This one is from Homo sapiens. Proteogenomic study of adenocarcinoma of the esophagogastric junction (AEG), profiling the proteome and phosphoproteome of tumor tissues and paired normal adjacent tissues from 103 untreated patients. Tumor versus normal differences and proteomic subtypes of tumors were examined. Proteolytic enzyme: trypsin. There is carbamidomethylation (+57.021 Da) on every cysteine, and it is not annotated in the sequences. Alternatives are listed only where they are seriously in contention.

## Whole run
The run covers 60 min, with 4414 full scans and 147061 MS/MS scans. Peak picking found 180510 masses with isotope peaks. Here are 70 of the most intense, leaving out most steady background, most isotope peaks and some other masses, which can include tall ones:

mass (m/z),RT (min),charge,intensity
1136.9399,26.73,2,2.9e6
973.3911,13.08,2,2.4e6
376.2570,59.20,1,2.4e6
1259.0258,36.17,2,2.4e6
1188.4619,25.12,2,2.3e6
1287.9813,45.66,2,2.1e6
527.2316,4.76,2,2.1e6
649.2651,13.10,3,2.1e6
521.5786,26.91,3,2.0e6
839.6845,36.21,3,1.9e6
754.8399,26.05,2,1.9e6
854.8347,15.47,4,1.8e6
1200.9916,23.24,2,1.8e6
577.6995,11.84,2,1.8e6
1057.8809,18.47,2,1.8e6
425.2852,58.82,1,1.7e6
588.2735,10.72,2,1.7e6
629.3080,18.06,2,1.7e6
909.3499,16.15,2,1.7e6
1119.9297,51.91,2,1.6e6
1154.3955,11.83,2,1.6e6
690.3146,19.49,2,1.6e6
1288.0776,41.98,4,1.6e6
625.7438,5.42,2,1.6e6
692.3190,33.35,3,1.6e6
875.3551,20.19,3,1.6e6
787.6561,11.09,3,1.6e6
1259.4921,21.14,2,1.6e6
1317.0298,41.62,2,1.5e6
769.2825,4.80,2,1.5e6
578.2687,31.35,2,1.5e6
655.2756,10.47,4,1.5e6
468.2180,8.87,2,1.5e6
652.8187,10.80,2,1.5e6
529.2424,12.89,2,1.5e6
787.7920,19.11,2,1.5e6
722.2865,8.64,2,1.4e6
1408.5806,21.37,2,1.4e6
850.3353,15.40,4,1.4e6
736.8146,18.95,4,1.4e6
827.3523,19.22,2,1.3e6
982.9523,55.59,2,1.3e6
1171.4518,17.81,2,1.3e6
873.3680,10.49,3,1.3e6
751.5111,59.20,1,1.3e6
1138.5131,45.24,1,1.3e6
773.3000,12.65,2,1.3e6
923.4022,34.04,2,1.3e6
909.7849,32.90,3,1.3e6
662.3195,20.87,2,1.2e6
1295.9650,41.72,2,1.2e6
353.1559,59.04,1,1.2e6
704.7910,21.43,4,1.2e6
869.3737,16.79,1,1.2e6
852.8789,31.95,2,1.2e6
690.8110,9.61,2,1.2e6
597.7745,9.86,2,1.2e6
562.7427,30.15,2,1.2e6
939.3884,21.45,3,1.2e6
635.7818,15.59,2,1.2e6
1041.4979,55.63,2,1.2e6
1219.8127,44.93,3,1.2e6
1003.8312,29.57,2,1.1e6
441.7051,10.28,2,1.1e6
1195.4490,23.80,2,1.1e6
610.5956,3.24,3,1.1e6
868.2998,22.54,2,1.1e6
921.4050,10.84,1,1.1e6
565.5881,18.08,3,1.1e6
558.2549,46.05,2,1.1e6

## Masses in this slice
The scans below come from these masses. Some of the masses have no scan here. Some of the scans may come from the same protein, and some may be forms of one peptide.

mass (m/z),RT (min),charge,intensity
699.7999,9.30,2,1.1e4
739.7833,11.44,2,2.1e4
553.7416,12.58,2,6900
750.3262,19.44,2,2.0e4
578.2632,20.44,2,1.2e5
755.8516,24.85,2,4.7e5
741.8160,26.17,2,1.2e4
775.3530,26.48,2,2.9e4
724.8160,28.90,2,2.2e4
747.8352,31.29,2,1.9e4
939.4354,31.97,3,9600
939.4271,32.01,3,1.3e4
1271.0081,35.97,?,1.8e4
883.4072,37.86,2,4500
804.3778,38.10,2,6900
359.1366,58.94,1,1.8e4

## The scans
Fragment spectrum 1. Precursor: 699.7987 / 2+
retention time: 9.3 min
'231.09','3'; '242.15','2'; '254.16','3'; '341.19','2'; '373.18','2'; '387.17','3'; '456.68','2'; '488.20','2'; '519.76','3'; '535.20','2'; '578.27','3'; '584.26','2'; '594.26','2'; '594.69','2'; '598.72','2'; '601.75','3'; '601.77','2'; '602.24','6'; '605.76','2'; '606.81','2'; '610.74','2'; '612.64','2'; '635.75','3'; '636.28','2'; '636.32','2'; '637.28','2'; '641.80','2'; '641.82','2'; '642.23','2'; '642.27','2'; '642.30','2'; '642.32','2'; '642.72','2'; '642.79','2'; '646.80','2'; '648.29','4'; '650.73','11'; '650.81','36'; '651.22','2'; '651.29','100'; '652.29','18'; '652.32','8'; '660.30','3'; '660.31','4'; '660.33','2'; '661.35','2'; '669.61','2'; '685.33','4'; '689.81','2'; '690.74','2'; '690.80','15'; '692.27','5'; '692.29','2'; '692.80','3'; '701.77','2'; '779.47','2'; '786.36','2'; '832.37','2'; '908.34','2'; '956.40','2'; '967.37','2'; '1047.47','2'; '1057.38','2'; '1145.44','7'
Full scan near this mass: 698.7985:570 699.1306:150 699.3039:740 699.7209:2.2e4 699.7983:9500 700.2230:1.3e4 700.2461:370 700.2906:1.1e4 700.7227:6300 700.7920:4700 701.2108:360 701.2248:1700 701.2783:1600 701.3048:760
Assigned peaks: 648.29 y5 | 1145.44 y10 | 254.16 b2 +RP | 967.37 b9 | 1047.47 y10-H3PO4 | 650.81 parent-H3PO4++ | 690.80 parent-H2O++
Leading candidate: RPGSVSS[Phospho]TDQER, tentative or RPGSVS[Phospho]STDQER, speculative or RPGS[Phospho]VSSTDQER, speculative
These differ only in where the modification sits.
Protein: Probable E3 ubiquitin-protein ligase IRF2BPL (IRF2BPL, Q9H1B7)

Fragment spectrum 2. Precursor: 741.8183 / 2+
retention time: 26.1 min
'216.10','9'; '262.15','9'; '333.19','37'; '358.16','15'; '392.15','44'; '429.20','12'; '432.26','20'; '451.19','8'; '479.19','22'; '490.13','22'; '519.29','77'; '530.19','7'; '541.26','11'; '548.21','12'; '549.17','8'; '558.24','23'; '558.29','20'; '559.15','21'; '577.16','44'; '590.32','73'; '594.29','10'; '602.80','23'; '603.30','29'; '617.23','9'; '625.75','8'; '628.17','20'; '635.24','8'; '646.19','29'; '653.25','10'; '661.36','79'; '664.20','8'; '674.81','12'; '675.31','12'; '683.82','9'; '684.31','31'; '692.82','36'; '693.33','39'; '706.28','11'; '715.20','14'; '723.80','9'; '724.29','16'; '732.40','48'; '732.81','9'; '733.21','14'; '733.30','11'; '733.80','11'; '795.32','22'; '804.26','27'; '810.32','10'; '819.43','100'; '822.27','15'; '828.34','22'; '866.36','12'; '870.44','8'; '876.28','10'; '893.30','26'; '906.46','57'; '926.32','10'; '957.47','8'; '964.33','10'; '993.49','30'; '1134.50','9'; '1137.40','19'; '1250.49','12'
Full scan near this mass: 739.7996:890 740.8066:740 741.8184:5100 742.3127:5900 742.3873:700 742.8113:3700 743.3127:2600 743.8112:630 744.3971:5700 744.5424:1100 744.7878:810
Assigned peaks: 262.15 y2 +SR | 333.19 y3 +A | 432.26 y4 +V | 519.29 y5 +S | 590.32 y6 +A | 661.36 y7 +A | 732.40 y8 +A | 819.43 y9 +S | 906.46 y10 +S | 993.49 y11 +S | 602.80 y13++ +PN | 490.13 b4 | 577.16 b5 +S | 664.20 b6 +S | 822.27 b8 +SA | 893.30 b9 +A | 964.33 b10 +A | 594.29 y13-NH3++ | 392.15 b4-H3PO4 | 479.19 b5-H3PO4 | 559.15 b5-H2O | 646.19 b6-H2O | 653.25 b7-H3PO4 | 733.21 b7-H2O | 724.29 b8-H3PO4 | 804.26 b8-H2O | 795.32 b9-H3PO4 | 876.28 b9-NH3 | 866.36 b10-H3PO4 | 549.17 a5 | 692.82 parent-H3PO4++ | 732.81 parent-H2O++ | 733.30 parent-NH3++ | 603.30 y13++ isotope | 693.33 parent-H3PO4++ isotope | 733.80 parent-NH3++ isotope
Leading candidate: [Gln->pyro-Glu]-QS[Phospho]PNSSSAAASVASR, firm
Protein: Probable E3 ubiquitin-protein ligase IRF2BPL (IRF2BPL, Q9H1B7)

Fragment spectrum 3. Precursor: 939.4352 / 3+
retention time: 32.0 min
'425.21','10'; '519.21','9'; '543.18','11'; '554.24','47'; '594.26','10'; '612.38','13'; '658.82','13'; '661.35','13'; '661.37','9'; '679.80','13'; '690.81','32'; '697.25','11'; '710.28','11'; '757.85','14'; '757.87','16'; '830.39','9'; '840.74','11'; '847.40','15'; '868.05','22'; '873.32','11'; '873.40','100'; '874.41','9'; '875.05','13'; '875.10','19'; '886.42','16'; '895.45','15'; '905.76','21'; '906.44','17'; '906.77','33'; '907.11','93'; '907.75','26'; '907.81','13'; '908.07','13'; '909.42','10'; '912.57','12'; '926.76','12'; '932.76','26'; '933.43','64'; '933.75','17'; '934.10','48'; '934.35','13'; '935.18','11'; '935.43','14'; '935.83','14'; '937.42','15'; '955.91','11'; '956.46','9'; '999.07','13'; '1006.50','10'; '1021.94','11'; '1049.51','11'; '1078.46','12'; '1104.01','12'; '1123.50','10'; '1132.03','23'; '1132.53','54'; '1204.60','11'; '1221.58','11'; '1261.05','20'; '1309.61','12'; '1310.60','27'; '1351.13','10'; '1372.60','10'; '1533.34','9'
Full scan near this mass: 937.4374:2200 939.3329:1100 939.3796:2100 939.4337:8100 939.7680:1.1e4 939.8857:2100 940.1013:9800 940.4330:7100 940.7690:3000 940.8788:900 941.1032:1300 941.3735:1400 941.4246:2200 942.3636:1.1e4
Assigned peaks: 661.37 y7 | 1204.60 y13 | 1132.03 y22++ | 1261.05 y24++ +EE | 1309.61 y25++ +P | 873.40 y25+++ | 425.21 b4 | 554.24 b5 +E | 955.91 b17++ | 1078.46 b20++ +SSA | 1123.50 y22-NH3++ | 1351.13 y26-H2O++ | 757.87 b14-H3PO4++ | 906.77 parent-H3PO4+++ | 933.43 parent-H2O+++ | 933.75 parent-NH3+++ | 1132.53 y22++ isotope
Leading candidate: PTPEEGPPELNRQS[Phospho]PNSSSAAASVASR, speculative
Protein: Probable E3 ubiquitin-protein ligase IRF2BPL (IRF2BPL, Q9H1B7), if the peptide is right

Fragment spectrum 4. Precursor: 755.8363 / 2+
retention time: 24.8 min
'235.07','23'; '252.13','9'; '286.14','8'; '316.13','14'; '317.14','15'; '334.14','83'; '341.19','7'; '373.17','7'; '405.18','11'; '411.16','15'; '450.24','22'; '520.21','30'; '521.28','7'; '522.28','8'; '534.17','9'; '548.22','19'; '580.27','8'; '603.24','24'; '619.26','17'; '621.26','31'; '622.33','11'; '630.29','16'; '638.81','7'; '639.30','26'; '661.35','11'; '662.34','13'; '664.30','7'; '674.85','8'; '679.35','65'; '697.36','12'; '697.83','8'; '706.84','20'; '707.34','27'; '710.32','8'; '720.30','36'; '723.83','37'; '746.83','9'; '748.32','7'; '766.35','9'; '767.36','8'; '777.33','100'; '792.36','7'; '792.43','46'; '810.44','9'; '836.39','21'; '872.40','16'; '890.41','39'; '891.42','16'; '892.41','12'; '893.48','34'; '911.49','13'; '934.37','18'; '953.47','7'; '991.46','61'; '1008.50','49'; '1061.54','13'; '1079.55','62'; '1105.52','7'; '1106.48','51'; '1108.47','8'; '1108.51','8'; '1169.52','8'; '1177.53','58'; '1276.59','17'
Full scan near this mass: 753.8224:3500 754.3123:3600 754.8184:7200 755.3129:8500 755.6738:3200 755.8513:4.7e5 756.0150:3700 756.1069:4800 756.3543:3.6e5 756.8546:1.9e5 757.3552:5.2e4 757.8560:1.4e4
Assigned peaks: 411.16 y3 +S[Phospho]PK | 548.22 y4 +H | 619.26 y5 +A | 720.30 y6 +T | 777.33 y7 +G | 890.41 y8 +L | 991.46 y9 +T | 1106.48 y10 +D | 1177.53 y11 +A | 1276.59 y12 +V | 638.81 y12++ | 235.07 b2 +M[Oxidation]S | 334.14 b3 +V | 405.18 b4 +A | 520.21 b5 +D | 621.26 b6 +T | 892.41 b9 +LGT | 450.24 y4-H3PO4 | 521.28 y5-H3PO4 | 622.33 y6-H3PO4 | 679.35 y7-H3PO4 | 792.43 y8-H3PO4 | 872.40 y8-H2O | 893.48 y9-H3PO4 | 1008.50 y10-H3PO4 | 1079.55 y11-H3PO4 | 580.27 y11-H2O++ | 630.29 y12-NH3++ | 316.13 b3-H2O | 603.24 b6-H2O | 1169.52 b12-H3PO4 | 706.84 parent-H3PO4++ | 723.83 parent-CH4SO++ | 746.83 parent-H2O++ | 373.17 internal SVAD | 707.34 parent-H3PO4++ isotope
Leading candidate: M[Oxidation]SVADTLGTAHS[Phospho]PK, firm
Protein: Probable E3 ubiquitin-protein ligase IRF2BPL (IRF2BPL, Q9H1B7)

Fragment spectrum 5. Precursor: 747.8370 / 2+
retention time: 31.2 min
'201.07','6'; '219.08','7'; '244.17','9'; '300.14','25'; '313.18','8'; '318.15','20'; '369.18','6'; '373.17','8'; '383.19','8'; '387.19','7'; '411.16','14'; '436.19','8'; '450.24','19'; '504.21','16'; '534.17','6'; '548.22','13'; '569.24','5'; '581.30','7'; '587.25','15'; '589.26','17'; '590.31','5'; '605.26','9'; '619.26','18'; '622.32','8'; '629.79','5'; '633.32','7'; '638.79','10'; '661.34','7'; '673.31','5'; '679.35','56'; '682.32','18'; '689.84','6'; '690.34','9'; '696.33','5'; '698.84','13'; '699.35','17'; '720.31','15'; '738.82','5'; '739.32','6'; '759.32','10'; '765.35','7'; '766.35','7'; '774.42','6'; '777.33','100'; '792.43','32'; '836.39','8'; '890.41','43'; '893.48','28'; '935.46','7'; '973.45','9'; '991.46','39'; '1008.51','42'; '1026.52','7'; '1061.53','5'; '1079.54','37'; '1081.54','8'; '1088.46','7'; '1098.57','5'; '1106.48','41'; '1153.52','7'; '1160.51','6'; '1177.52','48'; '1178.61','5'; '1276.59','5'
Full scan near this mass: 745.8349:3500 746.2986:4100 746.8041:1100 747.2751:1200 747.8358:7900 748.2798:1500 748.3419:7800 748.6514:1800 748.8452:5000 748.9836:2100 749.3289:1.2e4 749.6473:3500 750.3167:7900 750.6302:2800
Relative to scan 4, the neutral mass is about 16.00 Da lighter. Recurring here: that scan's y6, y7, y8, y9, y10, y11, y12 and y12++. Shifted by that mass: scan 4's b2 to 219.08, b3 to 318.15, b5 to 504.21, b6 to 605.26.
Assigned peaks: 244.17 y2 +PK | 411.16 y3 +S[Phospho] | 548.22 y4 +H | 619.26 y5 +A | 720.31 y6 +T | 777.33 y7 +G | 890.41 y8 +L | 991.46 y9 +T | 1106.48 y10 +D | 1177.52 y11 +A | 589.26 y11++ | 1276.59 y12 +V | 638.79 y12++ | 682.32 y13++ +S | 219.08 b2 +MS | 318.15 b3 +V | 504.21 b5 +AD | 605.26 b6 +T | 313.18 y3-H3PO4 | 450.24 y4-H3PO4 | 622.32 y6-H3PO4 | 679.35 y7-H3PO4 | 759.32 y7-H2O | 792.43 y8-H3PO4 | 893.48 y9-H3PO4 | 973.45 y9-H2O | 1008.51 y10-H3PO4 | 1088.46 y10-H2O | 1079.54 y11-H3PO4 | 1160.51 y11-NH3 | 1178.61 y12-H3PO4 | 629.79 y12-H2O++ | 633.32 y13-H3PO4++ | 673.31 y13-H2O++ | 201.07 b2-H2O | 300.14 b3-H2O | 587.25 b6-H2O | 1153.52 b12-H3PO4 | 698.84 parent-H3PO4++ | 738.82 parent-H2O++ | 739.32 parent-NH3++ | 373.17 internal SVAD | 387.19 internal VADT | 699.35 parent-H3PO4++ isotope
Leading candidate: MSVADTLGTAHS[Phospho]PK, firm
Protein: Probable E3 ubiquitin-protein ligase IRF2BPL (IRF2BPL, Q9H1B7)

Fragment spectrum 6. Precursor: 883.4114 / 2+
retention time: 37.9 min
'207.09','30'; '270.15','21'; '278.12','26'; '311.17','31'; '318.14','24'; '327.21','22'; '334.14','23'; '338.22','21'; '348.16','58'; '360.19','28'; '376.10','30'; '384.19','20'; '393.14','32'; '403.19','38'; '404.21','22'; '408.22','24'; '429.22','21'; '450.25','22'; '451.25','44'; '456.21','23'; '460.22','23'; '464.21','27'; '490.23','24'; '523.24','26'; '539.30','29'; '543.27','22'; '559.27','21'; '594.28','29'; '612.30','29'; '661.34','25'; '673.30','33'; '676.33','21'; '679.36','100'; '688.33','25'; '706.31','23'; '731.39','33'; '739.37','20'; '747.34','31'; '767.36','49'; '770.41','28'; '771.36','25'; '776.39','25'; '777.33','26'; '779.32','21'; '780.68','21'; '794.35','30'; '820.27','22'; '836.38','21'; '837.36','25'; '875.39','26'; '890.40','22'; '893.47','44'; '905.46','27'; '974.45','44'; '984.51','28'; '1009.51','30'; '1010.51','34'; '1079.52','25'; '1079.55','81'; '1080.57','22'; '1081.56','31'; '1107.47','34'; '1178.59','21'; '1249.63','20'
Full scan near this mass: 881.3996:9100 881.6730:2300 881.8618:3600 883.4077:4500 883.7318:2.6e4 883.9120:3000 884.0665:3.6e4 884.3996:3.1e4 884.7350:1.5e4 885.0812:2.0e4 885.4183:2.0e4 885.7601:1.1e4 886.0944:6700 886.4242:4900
Relative to scan 5, the neutral mass is about 271.15 Da heavier. The peaks in common include scan 5's y7 and y8. Shifted by that mass: that scan's b2 to 490.23 (b5 here).
Assigned peaks: 777.33 y7 | 890.40 y8 +L | 403.19 b4 | 490.23 b5 +S | 450.25 y4-H3PO4 | 679.36 y7-H3PO4 | 893.47 y9-H3PO4 | 974.45 y9-NH3 | 1079.55 y11-H3PO4 | 673.30 y13-H2O++ | 348.16 internal LM[Oxidation]S | 376.10 internal AHS[Phospho]
Leading candidate: AALM[Oxidation]SVADTLGTAHS[Phospho]PK, tentative
Protein: Probable E3 ubiquitin-protein ligase IRF2BPL (IRF2BPL, Q9H1B7), if the peptide is right

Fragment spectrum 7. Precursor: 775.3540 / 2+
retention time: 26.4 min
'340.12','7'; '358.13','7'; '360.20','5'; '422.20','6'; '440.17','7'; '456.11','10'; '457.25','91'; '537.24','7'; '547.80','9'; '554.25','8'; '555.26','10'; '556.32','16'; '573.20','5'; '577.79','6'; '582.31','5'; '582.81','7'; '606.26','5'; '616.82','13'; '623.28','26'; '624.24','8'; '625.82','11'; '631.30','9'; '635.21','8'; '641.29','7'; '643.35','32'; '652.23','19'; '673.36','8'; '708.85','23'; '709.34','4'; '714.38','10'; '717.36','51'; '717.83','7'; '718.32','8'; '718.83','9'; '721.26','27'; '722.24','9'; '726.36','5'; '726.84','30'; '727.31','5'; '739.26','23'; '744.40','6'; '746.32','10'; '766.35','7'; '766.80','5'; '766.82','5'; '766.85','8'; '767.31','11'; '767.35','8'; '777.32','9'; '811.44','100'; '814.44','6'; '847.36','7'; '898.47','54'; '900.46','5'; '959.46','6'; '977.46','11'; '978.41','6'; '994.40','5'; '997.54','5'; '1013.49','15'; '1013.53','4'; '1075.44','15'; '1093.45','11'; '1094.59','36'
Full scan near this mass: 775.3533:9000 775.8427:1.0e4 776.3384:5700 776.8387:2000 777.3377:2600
Assigned peaks: 360.20 y3 +GQR | 457.25 y4 +P | 556.32 y5 +V | 643.35 y6 +S | 714.38 y7 +A | 811.44 y8 +P | 898.47 y9 +S | 997.54 y10 +V | 1094.59 y11 +P | 547.80 y11++ | 631.30 y12++ +S[Phospho] | 718.32 y14++ +SS | 456.11 b4 | 652.23 b6 +PV | 739.26 b7 +S | 1093.45 b11 | 582.31 y12-H3PO4++ | 625.82 y13-H3PO4++ | 358.13 b4-H3PO4 | 554.25 b6-H3PO4 | 635.21 b6-NH3 | 641.29 b7-H3PO4 | 721.26 b7-H2O | 722.24 b7-NH3 | 1075.44 b11-H2O | 624.24 a6 | 726.36 parent-H3PO4++ | 766.35 parent-H2O++ | 766.85 parent-NH3++ | 582.81 y12-H3PO4++ isotope | 718.83 y14++ isotope | 767.35 parent-NH3++ isotope
Leading candidate: NSSS[Phospho]PVSPASVPGQR, good
Protein: Probable E3 ubiquitin-protein ligase IRF2BPL (IRF2BPL, Q9H1B7)

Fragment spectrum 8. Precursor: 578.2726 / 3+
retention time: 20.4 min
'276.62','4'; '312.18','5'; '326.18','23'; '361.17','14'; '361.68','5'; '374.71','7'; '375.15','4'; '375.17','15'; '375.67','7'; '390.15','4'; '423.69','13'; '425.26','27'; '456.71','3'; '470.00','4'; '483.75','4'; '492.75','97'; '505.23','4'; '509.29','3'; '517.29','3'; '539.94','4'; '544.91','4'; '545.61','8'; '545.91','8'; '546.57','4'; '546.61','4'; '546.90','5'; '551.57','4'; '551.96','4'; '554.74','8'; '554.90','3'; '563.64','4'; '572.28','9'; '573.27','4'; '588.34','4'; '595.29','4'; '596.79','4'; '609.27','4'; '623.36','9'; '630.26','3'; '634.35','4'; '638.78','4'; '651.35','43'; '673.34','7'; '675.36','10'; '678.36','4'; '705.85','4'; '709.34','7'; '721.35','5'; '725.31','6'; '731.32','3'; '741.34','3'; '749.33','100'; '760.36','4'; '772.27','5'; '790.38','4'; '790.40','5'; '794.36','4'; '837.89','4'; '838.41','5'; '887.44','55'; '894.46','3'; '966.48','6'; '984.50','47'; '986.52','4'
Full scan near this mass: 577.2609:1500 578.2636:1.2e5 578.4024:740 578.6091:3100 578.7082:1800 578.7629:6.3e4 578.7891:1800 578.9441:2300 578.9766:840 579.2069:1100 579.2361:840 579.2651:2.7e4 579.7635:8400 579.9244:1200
Assigned peaks: 517.29 y5 | 588.34 y6 +A | 675.36 y7 +S | 790.40 y8 +D | 887.44 y9 +P | 984.50 y10 +P | 492.75 y10++ | 749.33 b6 | 375.17 b6++ | 423.69 b7++ +P | 966.48 y10-H2O | 483.75 y10-H2O++ | 596.79 y12-H2O++ | 425.26 b4-H3PO4 | 505.23 b4-H2O | 651.35 b6-H3PO4 | 731.32 b6-H2O | 326.18 b6-H3PO4++ | 374.71 b7-H3PO4++ | 545.61 parent-H3PO4+++ | 572.28 parent-H2O+++
Leading candidate: RKAS[Phospho]PEPPDSAEGALK, good
Protein: Probable E3 ubiquitin-protein ligase IRF2BPL (IRF2BPL, Q9H1B7)

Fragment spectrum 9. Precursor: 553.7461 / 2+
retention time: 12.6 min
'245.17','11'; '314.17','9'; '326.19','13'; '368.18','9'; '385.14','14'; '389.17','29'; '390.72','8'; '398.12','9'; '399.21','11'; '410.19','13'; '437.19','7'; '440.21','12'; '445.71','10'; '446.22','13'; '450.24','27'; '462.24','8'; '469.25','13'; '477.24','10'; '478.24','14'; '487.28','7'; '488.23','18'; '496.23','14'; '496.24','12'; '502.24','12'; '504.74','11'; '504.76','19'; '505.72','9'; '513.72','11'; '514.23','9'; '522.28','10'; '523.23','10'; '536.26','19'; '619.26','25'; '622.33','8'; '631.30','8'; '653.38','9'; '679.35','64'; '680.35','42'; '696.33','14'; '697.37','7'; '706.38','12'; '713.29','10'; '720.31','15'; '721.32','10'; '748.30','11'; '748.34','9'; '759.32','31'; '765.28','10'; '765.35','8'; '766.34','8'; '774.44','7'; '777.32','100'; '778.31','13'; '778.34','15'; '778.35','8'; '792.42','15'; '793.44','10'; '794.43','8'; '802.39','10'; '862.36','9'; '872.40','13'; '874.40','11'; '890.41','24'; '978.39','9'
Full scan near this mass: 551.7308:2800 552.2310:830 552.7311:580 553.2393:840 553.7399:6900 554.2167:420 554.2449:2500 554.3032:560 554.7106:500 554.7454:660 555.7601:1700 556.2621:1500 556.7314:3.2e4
Against scan 5, the neutral mass is about 388.18 Da lighter. The peaks in common include scan 5's y5, y6, y7 and y8.
Assigned peaks: 619.26 y5 | 720.31 y6 +T | 777.32 y7 +G | 389.17 y7++ | 890.41 y8 +L | 445.71 y8++ | 496.23 y9++ +T | 488.23 b5 | 696.33 b7 +AH | 450.24 y4-H3PO4 | 622.33 y6-H3PO4 | 679.35 y7-H3PO4 | 759.32 y7-H2O | 872.40 y8-H2O | 437.19 y8-NH3++ | 765.35 b8-H3PO4 | 504.76 parent-H3PO4++
Leading candidate: DTLGTAHS[Phospho]PK, firm
Protein: Probable E3 ubiquitin-protein ligase IRF2BPL (IRF2BPL, Q9H1B7)

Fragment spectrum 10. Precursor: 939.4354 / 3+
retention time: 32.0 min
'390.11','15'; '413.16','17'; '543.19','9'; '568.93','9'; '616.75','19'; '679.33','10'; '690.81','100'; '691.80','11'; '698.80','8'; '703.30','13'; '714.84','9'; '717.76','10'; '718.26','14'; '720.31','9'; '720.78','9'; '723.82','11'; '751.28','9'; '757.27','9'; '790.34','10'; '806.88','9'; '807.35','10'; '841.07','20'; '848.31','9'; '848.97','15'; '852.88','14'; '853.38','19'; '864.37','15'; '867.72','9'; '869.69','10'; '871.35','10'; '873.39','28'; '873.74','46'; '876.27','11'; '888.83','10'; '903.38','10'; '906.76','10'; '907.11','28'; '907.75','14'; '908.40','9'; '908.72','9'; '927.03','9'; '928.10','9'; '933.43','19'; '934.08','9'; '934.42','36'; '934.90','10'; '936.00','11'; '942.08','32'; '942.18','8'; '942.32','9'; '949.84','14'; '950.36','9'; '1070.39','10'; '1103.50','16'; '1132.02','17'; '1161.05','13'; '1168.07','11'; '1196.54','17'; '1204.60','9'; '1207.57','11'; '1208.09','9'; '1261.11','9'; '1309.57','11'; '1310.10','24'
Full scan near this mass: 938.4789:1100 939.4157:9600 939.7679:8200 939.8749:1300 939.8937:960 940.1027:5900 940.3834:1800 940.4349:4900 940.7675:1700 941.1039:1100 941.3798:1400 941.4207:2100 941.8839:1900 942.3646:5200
Assigned peaks: 1204.60 y13 | 1103.50 y21++ | 1132.02 y22++ +G | 1196.54 y23++ +E | 1309.57 y25++ +PE | 873.39 y25+++ | 934.42 b9 | 714.84 b13-NH3++ | 903.38 b16-H2O++ | 906.76 parent-H3PO4+++ | 933.43 parent-H2O+++
Leading candidate: PTPEEGPPELNRQS[Phospho]PNSSSAAASVASR, speculative or PTPEEGPPELNRQSPNSSS[Phospho]AAASVASR, speculative or PTPEEGPPELNRQSPNSS[Phospho]SAAASVASR, speculative or PTPEEGPPELNRQSPNSSSAAAS[Phospho]VASR, speculative
These differ only in where the modification sits.
Protein: Probable E3 ubiquitin-protein ligase IRF2BPL (IRF2BPL, Q9H1B7), if the peptide is right

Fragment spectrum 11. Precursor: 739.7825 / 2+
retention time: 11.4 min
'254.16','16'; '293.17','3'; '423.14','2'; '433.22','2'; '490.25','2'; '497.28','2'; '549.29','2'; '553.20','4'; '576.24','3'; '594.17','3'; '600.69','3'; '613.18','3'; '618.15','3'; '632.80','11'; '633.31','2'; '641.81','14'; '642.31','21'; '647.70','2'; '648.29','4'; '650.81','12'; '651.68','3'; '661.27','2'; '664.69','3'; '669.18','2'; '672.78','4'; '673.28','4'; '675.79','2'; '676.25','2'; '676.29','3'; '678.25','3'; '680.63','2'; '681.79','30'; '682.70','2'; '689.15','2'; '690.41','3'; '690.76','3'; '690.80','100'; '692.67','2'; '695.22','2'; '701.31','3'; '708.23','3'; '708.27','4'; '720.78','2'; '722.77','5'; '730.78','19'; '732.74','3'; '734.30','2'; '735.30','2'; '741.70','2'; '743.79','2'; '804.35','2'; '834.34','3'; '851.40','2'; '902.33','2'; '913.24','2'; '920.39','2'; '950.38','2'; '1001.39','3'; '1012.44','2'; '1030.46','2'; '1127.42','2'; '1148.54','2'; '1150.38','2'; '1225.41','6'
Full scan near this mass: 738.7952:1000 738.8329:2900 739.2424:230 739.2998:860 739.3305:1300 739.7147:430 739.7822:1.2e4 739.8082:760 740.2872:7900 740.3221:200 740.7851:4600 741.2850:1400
Assigned peaks: 648.29 y5 | 902.33 y7 +SS[Phospho] | 1001.39 y8 +V | 1225.41 y10 +GS[Phospho] | 254.16 b2 +RP | 804.35 y7-H3PO4 | 1150.38 y9-H2O | 1127.42 y10-H3PO4 | 834.34 b8-H3PO4 | 690.80 parent-H3PO4++ | 730.78 parent-H2O++
Leading candidate: RPGS[Phospho]VSS[Phospho]TDQER, tentative or RPGS[Phospho]VS[Phospho]STDQER, speculative or RPGSVS[Phospho]S[Phospho]TDQER, speculative
These differ only in where the modification sits.
Protein: Probable E3 ubiquitin-protein ligase IRF2BPL (IRF2BPL, Q9H1B7)

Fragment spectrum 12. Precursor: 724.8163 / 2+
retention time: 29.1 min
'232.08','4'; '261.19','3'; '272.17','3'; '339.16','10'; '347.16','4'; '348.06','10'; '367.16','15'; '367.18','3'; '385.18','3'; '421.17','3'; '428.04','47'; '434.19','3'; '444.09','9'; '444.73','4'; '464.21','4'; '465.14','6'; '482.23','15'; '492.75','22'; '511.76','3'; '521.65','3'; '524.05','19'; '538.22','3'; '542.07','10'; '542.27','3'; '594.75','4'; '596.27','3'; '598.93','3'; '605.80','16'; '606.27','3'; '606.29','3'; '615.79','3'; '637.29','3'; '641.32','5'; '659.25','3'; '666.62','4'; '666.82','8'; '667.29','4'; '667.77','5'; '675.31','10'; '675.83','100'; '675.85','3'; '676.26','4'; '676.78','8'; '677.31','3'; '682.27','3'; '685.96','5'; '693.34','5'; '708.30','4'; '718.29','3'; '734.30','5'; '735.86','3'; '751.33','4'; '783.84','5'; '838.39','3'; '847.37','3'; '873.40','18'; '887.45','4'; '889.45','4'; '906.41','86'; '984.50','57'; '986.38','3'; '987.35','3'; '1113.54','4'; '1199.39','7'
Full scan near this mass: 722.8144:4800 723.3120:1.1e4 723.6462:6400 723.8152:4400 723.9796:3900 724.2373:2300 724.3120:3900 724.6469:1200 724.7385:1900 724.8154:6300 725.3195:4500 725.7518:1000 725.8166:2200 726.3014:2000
Compared with scan 8, this peptide measures about 284.18 Da lighter. Recurring here: scan 8's y9, y10 and y10++.
Assigned peaks: 887.45 y9 | 984.50 y10 +P | 492.75 y10++ | 1113.54 y11 +E | 605.80 y12++ +P | 465.14 b4 | 659.25 b6 +PP | 367.16 b4-H3PO4 | 464.21 b5-H3PO4 | 675.83 parent-H3PO4++
Leading candidate: AS[Phospho]PEPPDSAEGALK, good
Protein: Probable E3 ubiquitin-protein ligase IRF2BPL (IRF2BPL, Q9H1B7)

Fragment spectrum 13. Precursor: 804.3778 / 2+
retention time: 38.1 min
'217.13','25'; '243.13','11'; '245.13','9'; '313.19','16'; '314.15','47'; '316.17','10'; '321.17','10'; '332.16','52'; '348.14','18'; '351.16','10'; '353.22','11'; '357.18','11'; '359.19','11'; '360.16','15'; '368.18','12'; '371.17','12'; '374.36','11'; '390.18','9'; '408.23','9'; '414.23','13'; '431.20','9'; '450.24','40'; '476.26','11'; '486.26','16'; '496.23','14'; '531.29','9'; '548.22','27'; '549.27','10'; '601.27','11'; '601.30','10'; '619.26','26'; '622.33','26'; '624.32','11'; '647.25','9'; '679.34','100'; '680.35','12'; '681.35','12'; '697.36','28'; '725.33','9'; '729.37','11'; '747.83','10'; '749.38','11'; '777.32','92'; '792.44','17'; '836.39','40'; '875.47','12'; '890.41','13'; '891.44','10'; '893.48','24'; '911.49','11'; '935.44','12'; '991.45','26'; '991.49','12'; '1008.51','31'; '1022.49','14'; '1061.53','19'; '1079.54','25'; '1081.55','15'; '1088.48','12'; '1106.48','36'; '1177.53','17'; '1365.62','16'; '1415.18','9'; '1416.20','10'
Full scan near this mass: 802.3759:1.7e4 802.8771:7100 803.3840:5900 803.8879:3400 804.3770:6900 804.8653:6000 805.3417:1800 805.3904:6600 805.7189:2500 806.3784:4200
Against scan 5, this peptide measures about 113.08 Da heavier. Shared peaks include that scan's y4, y5, y7, y8, y9, y10 and y11. Moved by the same mass: that scan's b2 to 332.16 (b3 here).
Assigned peaks: 548.22 y4 | 619.26 y5 +A | 777.32 y7 +GT | 890.41 y8 +L | 991.45 y9 +T | 496.23 y9++ | 1106.48 y10 +D | 1177.53 y11 +A | 747.83 y14++ +MSV | 245.13 b2 +LM | 332.16 b3 +S | 313.19 y3-H3PO4 | 450.24 y4-H3PO4 | 622.33 y6-H3PO4 | 679.34 y7-H3PO4 | 792.44 y8-H3PO4 | 893.48 y9-H3PO4 | 1008.51 y10-H3PO4 | 1088.48 y10-H2O | 1079.54 y11-H3PO4 | 314.15 b3-H2O | 217.13 a2
Leading candidate: LMSVADTLGTAHS[Phospho]PK, firm
Protein: Probable E3 ubiquitin-protein ligase IRF2BPL (IRF2BPL, Q9H1B7)

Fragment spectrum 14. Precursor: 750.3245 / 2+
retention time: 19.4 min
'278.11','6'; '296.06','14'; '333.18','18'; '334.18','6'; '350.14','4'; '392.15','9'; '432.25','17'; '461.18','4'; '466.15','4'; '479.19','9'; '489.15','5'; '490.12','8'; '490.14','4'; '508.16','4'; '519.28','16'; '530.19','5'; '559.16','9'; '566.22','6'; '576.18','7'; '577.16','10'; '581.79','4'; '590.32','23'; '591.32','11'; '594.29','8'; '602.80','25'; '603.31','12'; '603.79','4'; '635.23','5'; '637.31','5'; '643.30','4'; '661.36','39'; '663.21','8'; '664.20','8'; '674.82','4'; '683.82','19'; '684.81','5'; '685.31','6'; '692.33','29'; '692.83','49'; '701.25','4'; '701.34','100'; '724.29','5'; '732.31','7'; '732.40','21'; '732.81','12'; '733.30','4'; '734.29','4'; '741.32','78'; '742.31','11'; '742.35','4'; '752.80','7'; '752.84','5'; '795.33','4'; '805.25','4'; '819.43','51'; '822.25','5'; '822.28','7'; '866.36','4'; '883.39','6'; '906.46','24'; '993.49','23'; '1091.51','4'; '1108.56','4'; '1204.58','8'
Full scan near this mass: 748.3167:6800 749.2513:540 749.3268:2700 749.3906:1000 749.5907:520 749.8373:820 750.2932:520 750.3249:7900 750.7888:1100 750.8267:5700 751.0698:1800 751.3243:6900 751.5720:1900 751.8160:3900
Against scan 2, this peptide measures about 17.01 Da heavier. Shared peaks include scan 2's y5, y6, y7, y8, y9, y10, y11 and y13++.
Assigned peaks: 333.18 y3 +ASR | 432.25 y4 +V | 519.28 y5 +S | 590.32 y6 +A | 661.36 y7 +A | 732.40 y8 +A | 819.43 y9 +S | 906.46 y10 +S | 993.49 y11 +S | 1204.58 y13 +PN | 602.80 y13++ | 296.06 b2 +QS[Phospho] | 594.29 y13-NH3++ | 637.31 y14-H3PO4++ | 489.15 b4-H2O | 490.12 b4-NH3 | 576.18 b5-H2O | 577.16 b5-NH3 | 663.21 b6-H2O | 664.20 b6-NH3 | 822.25 b8-NH3 | 883.39 b10-H3PO4 | 701.34 parent-H3PO4++ | 741.32 parent-H2O++
Leading candidate: QS[Phospho]PNSSSAAASVASR, firm
Protein: Probable E3 ubiquitin-protein ligase IRF2BPL (IRF2BPL, Q9H1B7)

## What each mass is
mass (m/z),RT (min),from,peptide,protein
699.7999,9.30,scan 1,RPGSVSS[Phospho]TDQER (site uncertain),IRF2BPL
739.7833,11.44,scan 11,RPGS[Phospho]VSS[Phospho]TDQER (site uncertain),IRF2BPL
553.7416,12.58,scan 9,DTLGTAHS[Phospho]PK,IRF2BPL
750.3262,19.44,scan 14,QS[Phospho]PNSSSAAASVASR,IRF2BPL
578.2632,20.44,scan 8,RKAS[Phospho]PEPPDSAEGALK,IRF2BPL
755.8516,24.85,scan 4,M[Oxidation]SVADTLGTAHS[Phospho]PK,IRF2BPL
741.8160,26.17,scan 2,[Gln->pyro-Glu]-QS[Phospho]PNSSSAAASVASR,IRF2BPL
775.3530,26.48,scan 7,NSSS[Phospho]PVSPASVPGQR,IRF2BPL
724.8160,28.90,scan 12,AS[Phospho]PEPPDSAEGALK,IRF2BPL
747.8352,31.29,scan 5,MSVADTLGTAHS[Phospho]PK,IRF2BPL
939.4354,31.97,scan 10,PTPEEGPPELNRQS[Phospho]PNSSSAAASVASR (only a guess),"IRF2BPL, if the peptide is right"
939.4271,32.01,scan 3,PTPEEGPPELNRQS[Phospho]PNSSSAAASVASR (only a guess),"IRF2BPL, if the peptide is right"
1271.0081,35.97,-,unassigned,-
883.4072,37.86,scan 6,AALM[Oxidation]SVADTLGTAHS[Phospho]PK (uncertain),"IRF2BPL, if the peptide is right"
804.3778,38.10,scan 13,LMSVADTLGTAHS[Phospho]PK,IRF2BPL
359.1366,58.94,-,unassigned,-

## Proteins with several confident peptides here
- Scans 1, 2, 4, 5, 7, 8, 9, 11, 12, 13 and 14: 8 peptides of Probable E3 ubiquitin-protein ligase IRF2BPL (IRF2BPL, Q9H1B7). These scans cover residues 214-228, 331-342, 544-559, 627-641 and 656-670 of its 796 residues. Scans 3, 6 and 10 may belong here too.